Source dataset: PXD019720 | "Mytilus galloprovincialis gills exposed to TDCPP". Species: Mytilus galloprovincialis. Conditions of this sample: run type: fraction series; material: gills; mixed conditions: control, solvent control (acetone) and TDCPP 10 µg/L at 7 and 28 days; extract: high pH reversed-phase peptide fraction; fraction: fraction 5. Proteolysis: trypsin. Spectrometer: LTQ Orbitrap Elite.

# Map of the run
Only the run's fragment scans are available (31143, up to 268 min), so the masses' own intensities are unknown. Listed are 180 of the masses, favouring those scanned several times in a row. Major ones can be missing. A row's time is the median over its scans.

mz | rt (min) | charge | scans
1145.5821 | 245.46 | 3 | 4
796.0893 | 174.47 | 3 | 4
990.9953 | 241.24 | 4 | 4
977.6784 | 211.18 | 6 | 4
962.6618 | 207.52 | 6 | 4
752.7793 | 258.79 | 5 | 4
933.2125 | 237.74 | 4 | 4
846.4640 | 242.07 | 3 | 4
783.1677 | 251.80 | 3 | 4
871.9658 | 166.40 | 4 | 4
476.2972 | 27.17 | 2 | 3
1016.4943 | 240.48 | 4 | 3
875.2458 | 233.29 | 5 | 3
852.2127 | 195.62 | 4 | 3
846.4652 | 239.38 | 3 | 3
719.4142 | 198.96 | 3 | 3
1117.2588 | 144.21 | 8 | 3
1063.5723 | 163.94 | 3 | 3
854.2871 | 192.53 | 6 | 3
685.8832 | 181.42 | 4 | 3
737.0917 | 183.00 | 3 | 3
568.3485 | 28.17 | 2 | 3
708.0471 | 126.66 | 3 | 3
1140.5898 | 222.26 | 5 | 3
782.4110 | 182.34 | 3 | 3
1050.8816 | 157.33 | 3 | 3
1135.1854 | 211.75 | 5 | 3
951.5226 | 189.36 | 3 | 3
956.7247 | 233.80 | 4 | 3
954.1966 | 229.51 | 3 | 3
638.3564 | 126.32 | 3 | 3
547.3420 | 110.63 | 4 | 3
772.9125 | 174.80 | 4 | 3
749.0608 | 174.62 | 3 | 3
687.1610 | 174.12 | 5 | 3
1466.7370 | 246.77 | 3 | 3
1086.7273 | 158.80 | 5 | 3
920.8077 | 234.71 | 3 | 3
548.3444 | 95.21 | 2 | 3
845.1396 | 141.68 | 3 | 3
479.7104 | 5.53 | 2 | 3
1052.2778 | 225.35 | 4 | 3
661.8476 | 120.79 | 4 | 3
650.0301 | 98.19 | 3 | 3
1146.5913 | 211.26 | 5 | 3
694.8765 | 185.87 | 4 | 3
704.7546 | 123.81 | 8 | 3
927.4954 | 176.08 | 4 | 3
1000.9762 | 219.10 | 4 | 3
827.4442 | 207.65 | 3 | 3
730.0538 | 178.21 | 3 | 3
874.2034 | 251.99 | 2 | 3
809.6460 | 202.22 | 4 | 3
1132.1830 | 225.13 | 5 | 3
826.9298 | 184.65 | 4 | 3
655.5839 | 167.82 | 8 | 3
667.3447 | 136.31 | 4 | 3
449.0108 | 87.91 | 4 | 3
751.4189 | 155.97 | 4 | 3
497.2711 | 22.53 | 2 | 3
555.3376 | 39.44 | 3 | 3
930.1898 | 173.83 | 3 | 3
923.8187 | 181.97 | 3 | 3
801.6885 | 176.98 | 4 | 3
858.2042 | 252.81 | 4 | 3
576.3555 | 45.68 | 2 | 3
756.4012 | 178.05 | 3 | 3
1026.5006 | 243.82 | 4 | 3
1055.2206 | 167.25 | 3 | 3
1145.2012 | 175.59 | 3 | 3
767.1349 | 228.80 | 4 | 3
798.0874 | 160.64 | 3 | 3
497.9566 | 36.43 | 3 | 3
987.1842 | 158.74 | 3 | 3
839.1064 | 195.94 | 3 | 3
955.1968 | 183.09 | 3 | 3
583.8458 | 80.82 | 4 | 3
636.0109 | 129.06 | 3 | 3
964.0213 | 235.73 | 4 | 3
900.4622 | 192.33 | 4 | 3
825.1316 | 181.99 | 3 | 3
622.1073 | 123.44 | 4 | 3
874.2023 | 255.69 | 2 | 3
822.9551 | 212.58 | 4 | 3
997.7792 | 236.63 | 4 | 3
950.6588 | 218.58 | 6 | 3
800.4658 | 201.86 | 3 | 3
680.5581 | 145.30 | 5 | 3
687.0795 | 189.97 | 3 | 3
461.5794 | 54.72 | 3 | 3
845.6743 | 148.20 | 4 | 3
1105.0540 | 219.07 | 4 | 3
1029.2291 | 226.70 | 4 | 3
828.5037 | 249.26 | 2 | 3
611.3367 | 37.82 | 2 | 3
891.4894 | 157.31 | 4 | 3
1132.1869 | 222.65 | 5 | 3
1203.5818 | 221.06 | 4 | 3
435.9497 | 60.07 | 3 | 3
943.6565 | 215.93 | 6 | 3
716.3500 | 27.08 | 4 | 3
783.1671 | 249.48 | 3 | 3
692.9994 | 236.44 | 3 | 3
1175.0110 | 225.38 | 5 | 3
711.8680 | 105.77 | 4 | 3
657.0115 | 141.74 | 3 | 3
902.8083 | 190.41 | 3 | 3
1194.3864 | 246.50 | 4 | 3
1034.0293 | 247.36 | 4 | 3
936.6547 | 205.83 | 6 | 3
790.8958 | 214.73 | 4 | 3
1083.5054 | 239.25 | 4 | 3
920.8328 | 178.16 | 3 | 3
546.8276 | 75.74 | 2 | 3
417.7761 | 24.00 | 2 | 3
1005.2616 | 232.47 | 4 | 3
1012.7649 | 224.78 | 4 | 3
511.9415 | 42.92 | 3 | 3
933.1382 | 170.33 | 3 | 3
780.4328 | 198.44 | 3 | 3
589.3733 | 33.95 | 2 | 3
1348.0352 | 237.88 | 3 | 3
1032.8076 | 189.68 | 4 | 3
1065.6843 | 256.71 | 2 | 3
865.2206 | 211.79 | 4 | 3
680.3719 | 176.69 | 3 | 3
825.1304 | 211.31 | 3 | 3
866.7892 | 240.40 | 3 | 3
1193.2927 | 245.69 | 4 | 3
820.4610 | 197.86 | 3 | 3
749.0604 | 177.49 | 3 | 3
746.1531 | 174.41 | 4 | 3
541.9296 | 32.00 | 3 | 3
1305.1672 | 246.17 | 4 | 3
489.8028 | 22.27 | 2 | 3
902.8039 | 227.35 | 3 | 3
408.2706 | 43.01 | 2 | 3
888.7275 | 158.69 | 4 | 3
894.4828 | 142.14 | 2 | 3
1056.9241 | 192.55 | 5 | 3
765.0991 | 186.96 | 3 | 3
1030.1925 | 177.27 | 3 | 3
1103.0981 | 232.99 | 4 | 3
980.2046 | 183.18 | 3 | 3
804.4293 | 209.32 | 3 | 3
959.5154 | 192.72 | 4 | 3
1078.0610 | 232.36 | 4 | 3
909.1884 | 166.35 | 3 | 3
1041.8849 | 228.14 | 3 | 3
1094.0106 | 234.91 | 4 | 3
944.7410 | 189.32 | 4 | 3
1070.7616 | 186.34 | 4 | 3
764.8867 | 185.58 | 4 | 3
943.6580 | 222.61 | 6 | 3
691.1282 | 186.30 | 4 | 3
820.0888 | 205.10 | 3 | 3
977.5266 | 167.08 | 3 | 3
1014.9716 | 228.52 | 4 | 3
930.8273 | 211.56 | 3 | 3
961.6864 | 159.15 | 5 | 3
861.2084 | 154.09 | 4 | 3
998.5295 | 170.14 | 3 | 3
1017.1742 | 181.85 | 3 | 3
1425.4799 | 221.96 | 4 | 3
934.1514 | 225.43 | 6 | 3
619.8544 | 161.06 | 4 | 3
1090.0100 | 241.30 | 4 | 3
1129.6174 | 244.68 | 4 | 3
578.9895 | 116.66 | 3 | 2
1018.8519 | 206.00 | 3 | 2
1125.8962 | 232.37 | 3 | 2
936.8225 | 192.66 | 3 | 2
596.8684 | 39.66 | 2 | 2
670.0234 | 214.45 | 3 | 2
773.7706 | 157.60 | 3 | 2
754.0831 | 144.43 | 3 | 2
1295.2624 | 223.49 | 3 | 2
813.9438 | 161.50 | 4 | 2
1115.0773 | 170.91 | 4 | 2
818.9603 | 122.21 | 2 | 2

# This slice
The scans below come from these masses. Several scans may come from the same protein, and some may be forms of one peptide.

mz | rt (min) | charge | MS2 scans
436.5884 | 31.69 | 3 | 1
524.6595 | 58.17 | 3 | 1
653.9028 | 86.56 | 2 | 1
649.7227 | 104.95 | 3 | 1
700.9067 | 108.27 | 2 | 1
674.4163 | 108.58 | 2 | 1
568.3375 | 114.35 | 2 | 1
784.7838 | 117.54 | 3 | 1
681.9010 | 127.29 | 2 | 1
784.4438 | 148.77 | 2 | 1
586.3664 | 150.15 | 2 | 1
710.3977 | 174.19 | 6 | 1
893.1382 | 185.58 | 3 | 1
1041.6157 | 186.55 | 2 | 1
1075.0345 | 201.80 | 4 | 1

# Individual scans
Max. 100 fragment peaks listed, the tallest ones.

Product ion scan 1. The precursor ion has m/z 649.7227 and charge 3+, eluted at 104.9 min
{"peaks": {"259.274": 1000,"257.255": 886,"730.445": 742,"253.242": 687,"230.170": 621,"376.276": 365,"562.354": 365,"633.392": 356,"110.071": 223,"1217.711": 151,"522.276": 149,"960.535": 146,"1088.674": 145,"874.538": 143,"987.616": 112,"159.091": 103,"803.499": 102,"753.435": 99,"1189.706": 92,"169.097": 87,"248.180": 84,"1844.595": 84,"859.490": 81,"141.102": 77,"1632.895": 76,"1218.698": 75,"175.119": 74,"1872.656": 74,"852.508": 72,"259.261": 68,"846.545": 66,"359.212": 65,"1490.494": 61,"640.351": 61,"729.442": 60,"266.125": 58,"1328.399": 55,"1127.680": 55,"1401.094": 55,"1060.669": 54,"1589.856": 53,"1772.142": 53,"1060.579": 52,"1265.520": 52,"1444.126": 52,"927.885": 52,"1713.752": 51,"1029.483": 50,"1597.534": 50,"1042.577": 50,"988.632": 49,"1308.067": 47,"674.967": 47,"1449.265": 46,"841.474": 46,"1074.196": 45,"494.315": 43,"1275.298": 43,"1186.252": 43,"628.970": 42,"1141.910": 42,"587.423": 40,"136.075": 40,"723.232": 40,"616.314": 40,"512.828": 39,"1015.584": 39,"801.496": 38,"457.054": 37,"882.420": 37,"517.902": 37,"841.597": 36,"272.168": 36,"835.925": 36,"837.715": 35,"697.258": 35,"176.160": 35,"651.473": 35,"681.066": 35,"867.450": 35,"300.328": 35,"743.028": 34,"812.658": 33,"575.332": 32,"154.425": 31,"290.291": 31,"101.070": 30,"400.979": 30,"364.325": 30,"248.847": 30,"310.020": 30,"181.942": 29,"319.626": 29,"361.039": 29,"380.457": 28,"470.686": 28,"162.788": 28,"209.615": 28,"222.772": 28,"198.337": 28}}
Peaks accounted for: 376.28 is y1, 562.35 is y2, 633.39 is y3, 730.45 is y4, 859.49 is y5, 960.54 is y6, 587.42 is b1, 803.50 is b3, 874.54 is b4, 987.62 is b5, 494.32 is b5^2+, 1088.67 is b6, 1217.71 is b7, 841.47 is y5-H2O, 846.55 is a4, 1060.67 is a6, 159.09 is immonium W, 230.17 is whole tag
Peptide call: [TMT6plex]-K[TMT6plex]ESALTEPAWK[TMT6plex]
Posterior probability: 99%
Source protein: Actin-modulator (MGAL_10B092197A, A0A8B6E885)

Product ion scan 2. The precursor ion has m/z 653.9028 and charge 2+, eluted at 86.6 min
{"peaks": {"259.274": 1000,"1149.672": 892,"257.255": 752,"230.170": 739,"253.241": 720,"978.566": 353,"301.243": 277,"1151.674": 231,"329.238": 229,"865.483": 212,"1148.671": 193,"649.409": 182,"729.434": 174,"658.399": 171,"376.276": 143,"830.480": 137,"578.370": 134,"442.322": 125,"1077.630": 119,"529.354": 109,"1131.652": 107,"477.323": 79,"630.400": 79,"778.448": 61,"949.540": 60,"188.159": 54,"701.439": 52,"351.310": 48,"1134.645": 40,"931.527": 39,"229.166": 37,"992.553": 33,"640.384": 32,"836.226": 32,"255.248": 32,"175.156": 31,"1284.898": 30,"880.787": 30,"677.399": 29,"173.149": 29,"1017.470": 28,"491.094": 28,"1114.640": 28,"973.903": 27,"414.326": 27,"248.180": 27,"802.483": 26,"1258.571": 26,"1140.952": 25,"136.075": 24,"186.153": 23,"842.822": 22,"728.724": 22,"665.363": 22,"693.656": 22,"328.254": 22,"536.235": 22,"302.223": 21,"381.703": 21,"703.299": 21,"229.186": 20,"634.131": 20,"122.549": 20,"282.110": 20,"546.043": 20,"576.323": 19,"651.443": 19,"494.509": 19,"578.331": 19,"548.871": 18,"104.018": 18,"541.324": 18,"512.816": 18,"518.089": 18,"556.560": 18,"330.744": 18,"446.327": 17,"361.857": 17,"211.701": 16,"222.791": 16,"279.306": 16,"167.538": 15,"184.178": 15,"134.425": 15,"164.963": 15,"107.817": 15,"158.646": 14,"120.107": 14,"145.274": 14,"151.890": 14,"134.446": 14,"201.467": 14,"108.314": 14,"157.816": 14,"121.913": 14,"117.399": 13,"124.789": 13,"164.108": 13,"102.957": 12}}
Peaks accounted for: 376.28 is y1, 477.32 is y2, 578.37 is y3, 649.41 is y4, 778.45 is y5, 865.48 is y6, 978.57 is y7, 329.24 is b1, 442.32 is b2, 529.35 is b3, 658.40 is b4, 729.43 is b5, 830.48 is b6, 931.53 is b7, 640.38 is b4-H2O, 301.24 is a1, 414.33 is a2, 630.40 is a4, 701.44 is a5, 802.48 is a6, 230.17 is whole tag
Peptide call: [TMT6plex]-VLSEATTK[TMT6plex]
Posterior probability: 99%
Source protein: CYRIA/CYRIB Rac1 binding domain-containing protein (MGAL_10B050588, A0A8B6FTK4)

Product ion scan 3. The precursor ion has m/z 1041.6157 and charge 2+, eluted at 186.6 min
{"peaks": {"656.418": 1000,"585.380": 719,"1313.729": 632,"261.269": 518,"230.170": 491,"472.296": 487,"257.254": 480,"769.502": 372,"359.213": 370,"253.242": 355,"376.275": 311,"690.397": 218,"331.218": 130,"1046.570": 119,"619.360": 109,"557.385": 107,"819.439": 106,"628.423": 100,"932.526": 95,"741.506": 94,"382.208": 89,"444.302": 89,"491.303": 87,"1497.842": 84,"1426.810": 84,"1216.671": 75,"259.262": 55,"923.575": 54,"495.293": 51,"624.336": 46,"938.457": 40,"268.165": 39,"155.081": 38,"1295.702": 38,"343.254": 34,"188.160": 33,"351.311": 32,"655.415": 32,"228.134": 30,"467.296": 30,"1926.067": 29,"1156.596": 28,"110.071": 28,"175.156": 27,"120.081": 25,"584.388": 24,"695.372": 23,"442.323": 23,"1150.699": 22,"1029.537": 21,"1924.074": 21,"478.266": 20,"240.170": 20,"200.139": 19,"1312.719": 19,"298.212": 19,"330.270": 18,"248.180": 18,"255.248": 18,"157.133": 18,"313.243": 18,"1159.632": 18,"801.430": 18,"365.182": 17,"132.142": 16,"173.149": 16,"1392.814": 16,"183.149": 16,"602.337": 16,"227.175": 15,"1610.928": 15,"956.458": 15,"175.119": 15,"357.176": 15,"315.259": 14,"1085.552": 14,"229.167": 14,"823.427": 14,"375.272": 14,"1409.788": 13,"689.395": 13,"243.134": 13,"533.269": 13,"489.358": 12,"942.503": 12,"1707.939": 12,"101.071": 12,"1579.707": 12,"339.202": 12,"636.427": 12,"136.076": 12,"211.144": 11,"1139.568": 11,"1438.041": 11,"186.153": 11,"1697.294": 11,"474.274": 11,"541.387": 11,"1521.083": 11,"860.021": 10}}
Peaks accounted for: 376.28 is y1, 491.30 is y2, 619.36 is y3, 690.40 is y4, 819.44 is y5, 932.53 is y6, 1046.57 is y7, 1216.67 is y9, 1313.73 is y10, 1426.81 is y11, 1497.84 is y12, 1610.93 is y13, 359.21 is b1, 472.30 is b2, 585.38 is b3, 656.42 is b4, 769.50 is b5, 923.58 is b7, 1150.70 is b9, 474.27 is y2-NH3, 602.34 is y3-NH3, 801.43 is y5-H2O, 1029.54 is y7-NH3, 1409.79 is y11-NH3, 331.22 is a1, 444.30 is a2, 557.39 is a3, 628.42 is a4, 741.51 is a5, 155.08 is internal PG, 183.15 is internal LP-CO, 200.14 is internal IN-CO, 211.14 is internal LP, 227.18 is internal LL, 228.13 is internal IN, 243.13 is internal LE, 268.17 is internal LPG, 298.21 is internal LLA, 339.20 is internal ALPG, 357.18 is internal NLE, 382.21 is internal PGIN, 495.29 is internal PGINL, 624.34 is internal PGINLE, 101.07 is immonium Q, 230.17 is whole tag
Peptide call: [TMT6plex]-ELLALPGINLEAQDK[TMT6plex]
Posterior probability: 99%
Source protein: Ion transport domain-containing protein (MGAL_10B009015, A0A8B6GIP7)

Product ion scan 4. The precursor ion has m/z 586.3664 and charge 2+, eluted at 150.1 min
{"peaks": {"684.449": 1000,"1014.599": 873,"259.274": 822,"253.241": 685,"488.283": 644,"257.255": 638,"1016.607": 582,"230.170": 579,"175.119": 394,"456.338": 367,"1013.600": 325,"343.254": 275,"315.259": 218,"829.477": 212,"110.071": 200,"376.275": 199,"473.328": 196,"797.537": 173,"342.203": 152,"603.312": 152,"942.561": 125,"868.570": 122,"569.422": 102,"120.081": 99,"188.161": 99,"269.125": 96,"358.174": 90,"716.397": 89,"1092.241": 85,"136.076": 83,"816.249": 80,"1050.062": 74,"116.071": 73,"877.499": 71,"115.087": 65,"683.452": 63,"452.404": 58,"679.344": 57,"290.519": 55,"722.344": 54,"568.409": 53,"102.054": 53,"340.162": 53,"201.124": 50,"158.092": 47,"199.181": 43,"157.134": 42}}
Peaks accounted for: 175.12 is y1, 488.28 is y4, 603.31 is y5, 716.40 is y6, 829.48 is y7, 343.25 is b1, 456.34 is b2, 569.42 is b3, 684.45 is b4, 797.54 is b5, 868.57 is b6, 158.09 is y1-NH3, 358.17 is y3-NH3, 315.26 is a1, 342.20 is internal LID, 102.05 is immonium E, 230.17 is whole tag
Peptide call: [TMT6plex]-LLIDIAER
Posterior probability: 98%
Source protein: NADP-dependent oxidoreductase domain-containing protein (MGAL_10B063865, A0A8B6HJ43)

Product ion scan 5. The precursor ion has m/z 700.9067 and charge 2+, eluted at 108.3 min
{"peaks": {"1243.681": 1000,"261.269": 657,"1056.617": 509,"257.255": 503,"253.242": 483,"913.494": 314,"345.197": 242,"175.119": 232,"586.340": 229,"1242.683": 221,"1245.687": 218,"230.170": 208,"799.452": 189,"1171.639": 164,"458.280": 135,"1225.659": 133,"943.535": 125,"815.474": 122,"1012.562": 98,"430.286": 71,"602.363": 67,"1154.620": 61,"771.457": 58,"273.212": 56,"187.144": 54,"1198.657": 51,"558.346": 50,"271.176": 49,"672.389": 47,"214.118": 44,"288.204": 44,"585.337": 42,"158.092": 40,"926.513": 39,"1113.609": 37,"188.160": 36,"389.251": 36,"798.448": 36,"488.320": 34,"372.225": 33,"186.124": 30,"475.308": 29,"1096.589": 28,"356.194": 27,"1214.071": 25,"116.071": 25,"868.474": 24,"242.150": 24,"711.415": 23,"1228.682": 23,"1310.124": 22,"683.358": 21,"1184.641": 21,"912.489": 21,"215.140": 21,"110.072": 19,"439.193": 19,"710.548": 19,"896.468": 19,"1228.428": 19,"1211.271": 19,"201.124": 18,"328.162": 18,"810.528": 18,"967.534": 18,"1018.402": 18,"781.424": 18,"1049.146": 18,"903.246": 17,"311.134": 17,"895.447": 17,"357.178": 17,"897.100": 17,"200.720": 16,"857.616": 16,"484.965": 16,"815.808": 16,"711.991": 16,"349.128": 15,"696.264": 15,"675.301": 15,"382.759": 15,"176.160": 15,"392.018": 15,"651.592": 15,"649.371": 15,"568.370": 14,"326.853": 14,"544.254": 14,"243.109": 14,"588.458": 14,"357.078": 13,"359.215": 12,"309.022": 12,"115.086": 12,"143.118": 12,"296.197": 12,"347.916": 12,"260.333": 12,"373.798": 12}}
Peaks accounted for: 175.12 is y1, 288.20 is y2, 389.25 is y3, 488.32 is y4, 602.36 is y5, 815.47 is y7, 943.54 is y8, 1056.62 is y9, 345.20 is b1, 458.28 is b2, 586.34 is b3, 799.45 is b5, 913.49 is b6, 1012.56 is b7, 1113.61 is b8, 158.09 is y1-NH3, 271.18 is y2-NH3, 372.23 is y3-NH3, 585.34 is y5-NH3, 798.45 is y7-NH3, 926.51 is y8-NH3, 683.36 is b4-NH3, 896.47 is b6-NH3, 1096.59 is b8-NH3, 430.29 is a2, 558.35 is a3, 771.46 is a5, 328.16 is internal NVN, 356.19 is internal LQN, 230.17 is whole tag
Peptide call: [TMT6plex]-DLQNVNVTLR
Posterior probability: 99%
Source protein: Prohibitin (MGAL_10B041228, A0A8B6G5S6)

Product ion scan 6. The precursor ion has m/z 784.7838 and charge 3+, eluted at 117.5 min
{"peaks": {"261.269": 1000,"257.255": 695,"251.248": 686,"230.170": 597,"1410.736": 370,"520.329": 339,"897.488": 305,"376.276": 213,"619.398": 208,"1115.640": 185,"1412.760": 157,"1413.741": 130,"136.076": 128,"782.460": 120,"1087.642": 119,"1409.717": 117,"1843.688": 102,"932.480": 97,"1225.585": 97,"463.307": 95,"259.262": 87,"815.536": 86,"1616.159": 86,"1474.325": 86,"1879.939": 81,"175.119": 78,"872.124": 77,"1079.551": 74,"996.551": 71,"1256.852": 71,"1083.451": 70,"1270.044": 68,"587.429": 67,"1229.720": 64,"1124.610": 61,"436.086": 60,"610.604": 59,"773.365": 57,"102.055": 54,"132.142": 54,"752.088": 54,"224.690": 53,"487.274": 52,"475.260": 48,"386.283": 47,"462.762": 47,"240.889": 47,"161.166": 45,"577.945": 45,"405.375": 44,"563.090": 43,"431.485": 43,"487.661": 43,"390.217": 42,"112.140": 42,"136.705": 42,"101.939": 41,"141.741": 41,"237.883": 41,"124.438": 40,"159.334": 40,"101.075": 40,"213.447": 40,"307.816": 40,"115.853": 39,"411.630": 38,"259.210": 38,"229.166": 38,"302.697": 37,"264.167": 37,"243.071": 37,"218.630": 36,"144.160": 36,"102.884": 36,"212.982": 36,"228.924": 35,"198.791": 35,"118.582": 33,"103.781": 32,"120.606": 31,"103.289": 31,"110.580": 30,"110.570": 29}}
Peaks accounted for: 376.28 is y1, 463.31 is y2, 520.33 is y3, 619.40 is y4, 782.46 is y5, 897.49 is y6, 996.55 is y7, 1124.61 is y8, 587.43 is b1, 815.54 is b3, 1115.64 is b6, 102.06 is immonium E, 136.08 is immonium Y, 230.17 is whole tag
Peptide call: [TMT6plex]-K[TMT6plex]IDGNEIQVDYVGSK[TMT6plex]
Posterior probability: 99%
Source protein: Translation initiation factor 4E (MGAL_10B077300, A0A8B6BYL3)

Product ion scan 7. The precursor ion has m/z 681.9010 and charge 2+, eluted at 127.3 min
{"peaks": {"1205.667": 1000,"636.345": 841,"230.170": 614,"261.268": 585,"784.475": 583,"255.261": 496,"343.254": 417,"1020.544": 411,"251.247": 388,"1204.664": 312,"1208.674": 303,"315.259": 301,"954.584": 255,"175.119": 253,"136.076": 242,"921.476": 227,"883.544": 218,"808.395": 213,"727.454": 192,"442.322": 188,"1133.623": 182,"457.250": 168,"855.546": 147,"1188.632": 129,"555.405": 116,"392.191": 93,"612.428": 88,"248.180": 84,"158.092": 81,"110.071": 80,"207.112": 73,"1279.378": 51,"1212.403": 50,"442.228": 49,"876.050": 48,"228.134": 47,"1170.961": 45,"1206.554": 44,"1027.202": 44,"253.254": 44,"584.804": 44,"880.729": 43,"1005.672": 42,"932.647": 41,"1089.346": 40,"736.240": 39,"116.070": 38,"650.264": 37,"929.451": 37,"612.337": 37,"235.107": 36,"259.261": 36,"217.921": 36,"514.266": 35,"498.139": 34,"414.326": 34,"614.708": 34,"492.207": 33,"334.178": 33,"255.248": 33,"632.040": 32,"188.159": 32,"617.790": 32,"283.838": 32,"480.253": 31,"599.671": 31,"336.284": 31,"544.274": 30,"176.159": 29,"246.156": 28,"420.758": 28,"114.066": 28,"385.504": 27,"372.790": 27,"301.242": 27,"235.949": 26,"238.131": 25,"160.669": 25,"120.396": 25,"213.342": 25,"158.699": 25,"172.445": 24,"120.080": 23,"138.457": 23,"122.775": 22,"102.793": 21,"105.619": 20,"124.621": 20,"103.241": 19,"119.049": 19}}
Peaks accounted for: 175.12 is y1, 246.16 is y2, 480.25 is y4, 636.35 is y6, 808.40 is y8, 921.48 is y9, 1020.54 is y10, 343.25 is b1, 442.32 is b2, 555.41 is b3, 612.43 is b4, 727.45 is b5, 784.48 is b6, 883.54 is b7, 954.58 is b8, 158.09 is y1-NH3, 392.19 is y3-NH3, 315.26 is a1, 414.33 is a2, 855.55 is a7, 207.11 is internal AY-CO, 228.13 is internal GVA, 235.11 is internal AY, 334.18 is internal VAY, 136.08 is immonium Y, 230.17 is whole tag
Peptide call: [TMT6plex]-LVLGDGVAYAR
Posterior probability: 99%
Source protein: Probable aminopeptidase NPEPL1 (MGAL_10B055166, A0A8B6E1B2)

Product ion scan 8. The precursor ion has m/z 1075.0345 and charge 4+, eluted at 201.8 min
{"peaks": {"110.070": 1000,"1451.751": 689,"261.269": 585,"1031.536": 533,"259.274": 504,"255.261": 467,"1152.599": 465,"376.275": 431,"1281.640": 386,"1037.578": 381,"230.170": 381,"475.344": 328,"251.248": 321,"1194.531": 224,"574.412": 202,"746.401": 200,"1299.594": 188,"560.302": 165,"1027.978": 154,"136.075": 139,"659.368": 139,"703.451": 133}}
Peaks accounted for: 376.28 is y1, 475.34 is y2, 574.41 is y3, 703.45 is y4, 1037.58 is y7, 1152.60 is y8, 1281.64 is y9, 1451.75 is y11, 560.30 is b3, 659.37 is b4, 746.40 is b5, 1031.54 is b8, 110.07 is immonium H, 136.08 is immonium Y, 230.17 is whole tag
Peptide call: [TMT6plex]-GSWVSVADMLADRDC[Carbamidomethyl]DYNTPLHLAVEN[Deamidated]GNYEVVK[TMT6plex]
Posterior probability: 85%
Source protein: Ion transport domain-containing protein (MGAL_10B009015, A0A8B6GIP7)

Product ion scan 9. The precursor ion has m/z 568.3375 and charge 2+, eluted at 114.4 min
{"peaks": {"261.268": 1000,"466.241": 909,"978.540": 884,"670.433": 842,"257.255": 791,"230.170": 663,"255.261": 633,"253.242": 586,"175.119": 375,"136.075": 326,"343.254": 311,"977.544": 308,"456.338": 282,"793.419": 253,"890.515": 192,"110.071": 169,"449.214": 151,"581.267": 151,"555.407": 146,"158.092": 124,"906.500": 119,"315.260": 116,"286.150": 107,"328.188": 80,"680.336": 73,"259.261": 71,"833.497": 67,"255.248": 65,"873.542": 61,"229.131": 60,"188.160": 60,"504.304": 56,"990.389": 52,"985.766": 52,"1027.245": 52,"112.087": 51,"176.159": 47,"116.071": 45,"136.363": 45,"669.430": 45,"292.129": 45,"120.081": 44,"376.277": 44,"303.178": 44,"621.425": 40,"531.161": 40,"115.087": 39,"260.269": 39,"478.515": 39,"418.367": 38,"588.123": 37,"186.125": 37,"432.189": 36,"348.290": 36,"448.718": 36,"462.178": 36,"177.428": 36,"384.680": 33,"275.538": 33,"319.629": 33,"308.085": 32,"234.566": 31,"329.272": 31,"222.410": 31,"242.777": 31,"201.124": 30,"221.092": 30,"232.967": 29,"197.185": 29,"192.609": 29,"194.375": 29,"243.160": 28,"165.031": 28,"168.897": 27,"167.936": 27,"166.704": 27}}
Peaks accounted for: 175.12 is y1, 303.18 is y3, 466.24 is y4, 581.27 is y5, 680.34 is y6, 793.42 is y7, 343.25 is b1, 456.34 is b2, 555.41 is b3, 670.43 is b4, 833.50 is b5, 890.52 is b6, 158.09 is y1-NH3, 229.13 is y2-NH3, 286.15 is y3-NH3, 449.21 is y4-NH3, 315.26 is a1, 292.13 is internal YGA, 328.19 is internal LVD, 112.09 is immonium R-NH3, 136.08 is immonium Y, 230.17 is whole tag
Peptide call: [TMT6plex]-LLVDYGAR
Posterior probability: 99%
Source protein: Ion transport domain-containing protein (MGAL_10B009015, A0A8B6GIP7)

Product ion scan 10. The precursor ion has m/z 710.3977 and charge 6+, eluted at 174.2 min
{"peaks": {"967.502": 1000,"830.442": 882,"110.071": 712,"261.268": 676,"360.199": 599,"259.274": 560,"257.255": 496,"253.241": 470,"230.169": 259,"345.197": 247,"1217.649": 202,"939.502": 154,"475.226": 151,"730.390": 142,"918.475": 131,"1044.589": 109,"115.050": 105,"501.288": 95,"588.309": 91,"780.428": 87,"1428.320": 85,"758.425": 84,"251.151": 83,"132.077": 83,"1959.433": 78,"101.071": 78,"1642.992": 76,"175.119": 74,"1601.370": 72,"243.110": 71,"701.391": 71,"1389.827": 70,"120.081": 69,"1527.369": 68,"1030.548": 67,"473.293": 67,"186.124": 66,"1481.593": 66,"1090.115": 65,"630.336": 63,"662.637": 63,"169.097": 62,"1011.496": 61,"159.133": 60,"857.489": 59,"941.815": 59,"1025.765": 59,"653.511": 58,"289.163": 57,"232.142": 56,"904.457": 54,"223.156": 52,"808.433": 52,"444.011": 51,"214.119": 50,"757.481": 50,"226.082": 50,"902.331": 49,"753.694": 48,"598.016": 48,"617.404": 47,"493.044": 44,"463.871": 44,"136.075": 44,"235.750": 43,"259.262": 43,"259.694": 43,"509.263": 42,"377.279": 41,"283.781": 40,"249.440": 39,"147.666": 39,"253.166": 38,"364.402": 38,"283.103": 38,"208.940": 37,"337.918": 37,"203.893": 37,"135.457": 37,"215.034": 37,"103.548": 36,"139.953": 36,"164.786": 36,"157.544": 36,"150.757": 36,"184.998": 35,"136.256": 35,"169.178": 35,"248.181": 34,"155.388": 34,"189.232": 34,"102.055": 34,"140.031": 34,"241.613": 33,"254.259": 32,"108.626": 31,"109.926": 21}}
Peaks accounted for: 175.12 is y1, 232.14 is y2, 289.16 is y3, 360.20 is y4, 475.23 is y5, 588.31 is y6, 701.39 is y7, 1030.55 is y10, 345.20 is b1, 501.29 is b3, 830.44 is b6, 967.50 is b7, 1217.65 is b9, 730.39 is b11^2+, 808.43 is b13^2+, 473.29 is a3, 939.50 is a7, 115.05 is internal GG, 186.12 is internal NV-CO, 214.12 is internal NV, 223.16 is internal HL-CO, 243.11 is internal QN, 251.15 is internal HL, 101.07 is immonium Q, 102.06 is immonium E, 110.07 is immonium H, 230.17 is whole tag
Peptide call: [TMT6plex]-N[Deamidated]GVLTDHHLIEVGGQNVVGLK[TMT6plex]DDK[TMT6plex]ISEIIDAGGR
Posterior probability: 90%
Source protein: Syntenin-1 (MGAL_10B005038, A0A8B6GFB3)

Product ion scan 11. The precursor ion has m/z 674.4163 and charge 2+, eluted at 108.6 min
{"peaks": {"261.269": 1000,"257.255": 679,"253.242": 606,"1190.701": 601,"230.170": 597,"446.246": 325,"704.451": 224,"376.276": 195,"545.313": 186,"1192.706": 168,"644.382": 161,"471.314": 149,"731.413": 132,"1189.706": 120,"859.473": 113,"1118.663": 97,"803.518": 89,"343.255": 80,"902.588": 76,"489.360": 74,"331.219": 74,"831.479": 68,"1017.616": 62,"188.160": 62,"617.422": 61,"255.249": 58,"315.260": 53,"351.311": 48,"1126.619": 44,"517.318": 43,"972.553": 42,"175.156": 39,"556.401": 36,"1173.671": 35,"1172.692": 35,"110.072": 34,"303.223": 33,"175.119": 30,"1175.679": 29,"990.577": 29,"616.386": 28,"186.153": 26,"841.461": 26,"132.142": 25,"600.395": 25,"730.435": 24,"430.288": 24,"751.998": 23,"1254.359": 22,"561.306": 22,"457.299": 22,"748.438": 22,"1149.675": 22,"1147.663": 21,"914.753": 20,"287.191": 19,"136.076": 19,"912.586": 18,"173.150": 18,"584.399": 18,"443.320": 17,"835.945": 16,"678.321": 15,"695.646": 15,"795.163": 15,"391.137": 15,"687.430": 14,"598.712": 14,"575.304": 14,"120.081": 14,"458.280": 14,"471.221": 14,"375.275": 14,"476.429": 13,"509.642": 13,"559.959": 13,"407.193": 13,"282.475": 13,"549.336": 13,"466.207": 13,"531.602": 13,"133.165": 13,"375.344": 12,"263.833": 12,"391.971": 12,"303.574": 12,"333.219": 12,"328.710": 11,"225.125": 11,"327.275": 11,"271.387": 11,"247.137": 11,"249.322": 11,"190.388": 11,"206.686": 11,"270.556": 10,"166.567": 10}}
Peaks accounted for: 376.28 is y1, 489.36 is y2, 617.42 is y3, 704.45 is y4, 803.52 is y5, 902.59 is y6, 1017.62 is y7, 331.22 is b1, 446.25 is b2, 545.31 is b3, 644.38 is b4, 731.41 is b5, 859.47 is b6, 972.55 is b7, 600.40 is y3-NH3, 687.43 is y4-NH3, 841.46 is b6-H2O, 303.22 is a1, 517.32 is a3, 616.39 is a4, 831.48 is a6, 230.17 is whole tag
Peptide call: [TMT6plex]-TDVVSQLK[TMT6plex]
Posterior probability: 99%
Source protein: Eukaryotic translation initiation factor 3 subunit E (MGAL_10B018328, A0A8B6E095)

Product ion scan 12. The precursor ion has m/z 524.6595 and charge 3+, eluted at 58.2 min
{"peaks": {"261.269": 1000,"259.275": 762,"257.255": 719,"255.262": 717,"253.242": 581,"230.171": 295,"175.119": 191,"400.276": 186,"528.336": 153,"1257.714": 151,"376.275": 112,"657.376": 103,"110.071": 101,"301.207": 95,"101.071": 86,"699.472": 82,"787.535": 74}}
Peaks accounted for: 175.12 is y1, 787.54 is y5, 301.21 is b1, 400.28 is b2, 528.34 is b3, 657.38 is b4, 699.47 is y4-NH3, 101.07 is immonium Q, 230.17 is whole tag
Peptide call: [TMT6plex]-AVQEQAALK[TMT6plex]R
Posterior probability: 99%
Source protein: Ion transport domain-containing protein (MGAL_10B009015, A0A8B6GIP7)

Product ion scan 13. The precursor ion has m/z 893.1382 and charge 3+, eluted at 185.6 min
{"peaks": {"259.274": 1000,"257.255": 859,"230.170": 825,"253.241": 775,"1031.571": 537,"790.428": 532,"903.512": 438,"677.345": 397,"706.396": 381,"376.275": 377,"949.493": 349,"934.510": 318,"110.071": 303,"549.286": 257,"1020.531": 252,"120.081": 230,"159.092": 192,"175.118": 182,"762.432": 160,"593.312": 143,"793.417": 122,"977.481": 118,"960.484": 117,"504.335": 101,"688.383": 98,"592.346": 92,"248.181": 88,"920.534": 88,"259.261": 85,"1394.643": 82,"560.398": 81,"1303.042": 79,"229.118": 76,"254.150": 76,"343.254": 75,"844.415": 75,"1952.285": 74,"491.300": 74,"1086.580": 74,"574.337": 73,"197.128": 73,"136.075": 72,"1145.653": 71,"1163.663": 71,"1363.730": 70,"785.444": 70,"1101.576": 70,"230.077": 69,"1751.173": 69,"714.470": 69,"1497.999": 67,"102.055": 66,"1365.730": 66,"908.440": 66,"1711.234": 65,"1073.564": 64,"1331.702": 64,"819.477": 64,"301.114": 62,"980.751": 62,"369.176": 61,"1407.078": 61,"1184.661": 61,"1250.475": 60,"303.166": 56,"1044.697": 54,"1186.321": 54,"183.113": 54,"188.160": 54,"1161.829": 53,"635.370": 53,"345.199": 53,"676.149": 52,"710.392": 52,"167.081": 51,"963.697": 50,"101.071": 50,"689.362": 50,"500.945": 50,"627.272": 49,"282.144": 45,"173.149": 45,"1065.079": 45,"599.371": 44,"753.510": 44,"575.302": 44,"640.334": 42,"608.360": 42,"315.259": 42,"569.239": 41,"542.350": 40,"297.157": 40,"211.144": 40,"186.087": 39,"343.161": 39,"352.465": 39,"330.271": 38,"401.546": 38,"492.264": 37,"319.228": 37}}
Peaks accounted for: 376.28 is y1, 491.30 is y2, 592.35 is y3, 706.40 is y4, 949.49 is y6, 1020.53 is y7, 549.29 is b3, 677.35 is b4, 790.43 is b5, 903.51 is b6, 1031.57 is b7, 574.34 is y3-H2O, 688.38 is y4-H2O, 689.36 is y4-NH3, 762.43 is a5, 301.11 is internal GDQ, 101.07 is immonium Q, 120.08 is immonium F, 159.09 is immonium W, 230.17 is whole tag
Peptide call: [TMT6plex]-FGDQILQIN[Deamidated]GQNVAGWNTDK[TMT6plex]
Posterior probability: 75%
Competing matches: [TMT6plex]-FGDQILQINGQN[Deamidated]VAGWNTDK[TMT6plex] (10%)
Source protein: Syntenin-1 (MGAL_10B005038, A0A8B6GFB3)

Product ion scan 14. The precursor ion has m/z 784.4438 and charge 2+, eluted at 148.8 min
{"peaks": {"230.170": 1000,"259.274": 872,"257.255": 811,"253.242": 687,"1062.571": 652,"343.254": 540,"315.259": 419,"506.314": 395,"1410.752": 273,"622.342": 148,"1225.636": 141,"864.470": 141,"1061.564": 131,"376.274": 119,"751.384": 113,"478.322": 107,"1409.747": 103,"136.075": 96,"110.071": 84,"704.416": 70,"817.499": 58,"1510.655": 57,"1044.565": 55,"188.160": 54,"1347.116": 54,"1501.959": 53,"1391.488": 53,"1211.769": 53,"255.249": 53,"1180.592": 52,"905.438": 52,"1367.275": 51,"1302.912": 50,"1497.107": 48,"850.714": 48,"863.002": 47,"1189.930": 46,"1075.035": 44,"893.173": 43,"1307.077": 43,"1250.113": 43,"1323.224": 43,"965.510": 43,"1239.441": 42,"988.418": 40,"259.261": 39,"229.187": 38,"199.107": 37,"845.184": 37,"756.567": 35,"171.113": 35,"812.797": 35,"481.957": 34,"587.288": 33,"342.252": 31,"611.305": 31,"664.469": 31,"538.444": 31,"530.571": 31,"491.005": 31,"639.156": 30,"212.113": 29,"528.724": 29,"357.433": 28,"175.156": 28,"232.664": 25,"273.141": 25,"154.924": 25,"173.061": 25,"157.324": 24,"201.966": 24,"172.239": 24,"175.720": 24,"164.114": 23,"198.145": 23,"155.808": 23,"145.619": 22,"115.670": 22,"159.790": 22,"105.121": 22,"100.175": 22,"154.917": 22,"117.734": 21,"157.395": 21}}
Peaks accounted for: 376.27 is y1, 622.34 is y3, 751.38 is y4, 864.47 is y5, 965.51 is y6, 1062.57 is y7, 1225.64 is y8, 343.25 is b1, 506.31 is b2, 704.42 is b4, 817.50 is b5, 1061.56 is b7, 1044.57 is y7-H2O, 315.26 is a1, 478.32 is a2, 136.08 is immonium Y, 230.17 is whole tag
Peptide call: [TMT6plex]-LYPTLEDMK[TMT6plex]
Posterior probability: 99%
Source protein: Syntenin-1 (MGAL_10B005038, A0A8B6GFB3)

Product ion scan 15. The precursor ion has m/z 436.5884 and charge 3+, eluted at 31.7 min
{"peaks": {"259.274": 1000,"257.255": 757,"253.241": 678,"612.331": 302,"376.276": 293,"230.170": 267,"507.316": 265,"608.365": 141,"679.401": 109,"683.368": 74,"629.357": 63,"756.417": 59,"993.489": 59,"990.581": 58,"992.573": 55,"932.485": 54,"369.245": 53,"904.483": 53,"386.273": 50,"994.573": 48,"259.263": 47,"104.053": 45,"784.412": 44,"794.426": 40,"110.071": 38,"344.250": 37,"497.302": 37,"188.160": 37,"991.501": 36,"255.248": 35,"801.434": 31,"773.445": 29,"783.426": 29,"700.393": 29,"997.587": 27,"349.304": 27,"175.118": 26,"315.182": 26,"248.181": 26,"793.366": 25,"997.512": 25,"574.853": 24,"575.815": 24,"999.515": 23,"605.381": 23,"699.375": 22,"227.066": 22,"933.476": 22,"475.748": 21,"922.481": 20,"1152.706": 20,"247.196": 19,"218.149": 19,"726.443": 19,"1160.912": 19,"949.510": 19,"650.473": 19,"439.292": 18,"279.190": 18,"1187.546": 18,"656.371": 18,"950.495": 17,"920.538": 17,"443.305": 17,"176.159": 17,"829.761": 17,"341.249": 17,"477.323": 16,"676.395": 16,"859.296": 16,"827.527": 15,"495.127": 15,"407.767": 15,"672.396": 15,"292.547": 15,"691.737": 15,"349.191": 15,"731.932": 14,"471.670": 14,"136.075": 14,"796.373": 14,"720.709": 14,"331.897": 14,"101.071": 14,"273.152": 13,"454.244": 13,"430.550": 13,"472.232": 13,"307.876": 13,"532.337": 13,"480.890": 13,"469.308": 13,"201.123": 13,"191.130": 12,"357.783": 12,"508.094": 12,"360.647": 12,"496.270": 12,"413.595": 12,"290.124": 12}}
Peaks accounted for: 376.28 is y1, 507.32 is y2, 608.37 is y3, 679.40 is y4, 794.43 is y5, 922.48 is y6, 386.27 is b1, 629.36 is b3, 315.18 is b3^2+, 700.39 is b4, 801.43 is b5, 932.49 is b6, 904.48 is y6-H2O, 497.30 is b2-NH3, 612.33 is b3-NH3, 683.37 is b4-NH3, 783.43 is b5-H2O, 784.41 is b5-NH3, 672.40 is a4, 773.45 is a5, 101.07 is immonium Q, 104.05 is immonium M, 230.17 is whole tag
Peptide call: [TMT6plex]-RQDATMK[TMT6plex]
Posterior probability: 99%
Source protein: Translation initiation factor 4E (MGAL_10B077300, A0A8B6BYL3)

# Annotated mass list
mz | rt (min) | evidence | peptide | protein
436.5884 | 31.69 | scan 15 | [TMT6plex]-RQDATMK[TMT6plex] | Translation initiation factor 4E (A0A8B6BYL3)
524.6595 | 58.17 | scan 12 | [TMT6plex]-AVQEQAALK[TMT6plex]R | Ion transport domain-containing protein (A0A8B6GIP7)
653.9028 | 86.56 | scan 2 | [TMT6plex]-VLSEATTK[TMT6plex] | CYRIA/CYRIB Rac1 binding domain-containing protein (A0A8B6FTK4)
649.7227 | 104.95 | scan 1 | [TMT6plex]-K[TMT6plex]ESALTEPAWK[TMT6plex] | Actin-modulator (A0A8B6E885)
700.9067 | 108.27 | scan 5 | [TMT6plex]-DLQNVNVTLR | Prohibitin (A0A8B6G5S6)
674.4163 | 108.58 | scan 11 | [TMT6plex]-TDVVSQLK[TMT6plex] | Eukaryotic translation initiation factor 3 subunit E (A0A8B6E095)
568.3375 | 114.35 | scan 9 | [TMT6plex]-LLVDYGAR | Ion transport domain-containing protein (A0A8B6GIP7)
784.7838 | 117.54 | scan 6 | [TMT6plex]-K[TMT6plex]IDGNEIQVDYVGSK[TMT6plex] | Translation initiation factor 4E (A0A8B6BYL3)
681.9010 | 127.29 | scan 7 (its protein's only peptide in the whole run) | [TMT6plex]-LVLGDGVAYAR | Probable aminopeptidase NPEPL1 (A0A8B6E1B2) (rests on one peptide)
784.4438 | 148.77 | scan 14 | [TMT6plex]-LYPTLEDMK[TMT6plex] | Syntenin-1 (A0A8B6GFB3)
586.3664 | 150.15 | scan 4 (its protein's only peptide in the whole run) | [TMT6plex]-LLIDIAER | NADP-dependent oxidoreductase domain-containing protein (A0A8B6HJ43) (rests on one peptide)
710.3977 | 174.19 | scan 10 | [TMT6plex]-N[Deamidated]GVLTDHHLIEVGGQNVVGLK[TMT6plex]DDK[TMT6plex]ISEIIDAGGR | Syntenin-1 (A0A8B6GFB3)
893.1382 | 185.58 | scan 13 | [TMT6plex]-FGDQILQIN[Deamidated]GQNVAGWNTDK[TMT6plex] (uncertain) | Syntenin-1 (A0A8B6GFB3)
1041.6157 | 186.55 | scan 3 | [TMT6plex]-ELLALPGINLEAQDK[TMT6plex] | Ion transport domain-containing protein (A0A8B6GIP7)
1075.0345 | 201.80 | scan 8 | [TMT6plex]-GSWVSVADMLADRDC[Carbamidomethyl]DYNTPLHLAVEN[Deamidated]GNYEVVK[TMT6plex] | Ion transport domain-containing protein (A0A8B6GIP7)

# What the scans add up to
- Scans 3, 8, 9 and 12: 4 peptides of Ion transport domain-containing protein (MGAL_10B009015, A0A8B6GIP7). These scans cover residues 290-304, 366-399, 433-440 and 1150-1159 of its 1222 residues.
- Scans 6 and 15: 2 peptides of Translation initiation factor 4E (MGAL_10B077300, A0A8B6BYL3). These scans cover residues 533-547 and 858-864 of its 903 residues.
- Scans 10, 13 and 14: 3 peptides of Syntenin-1 (MGAL_10B005038, A0A8B6GFB3). These scans cover residues 4-12, 156-175 and 232-265 of its 300 residues.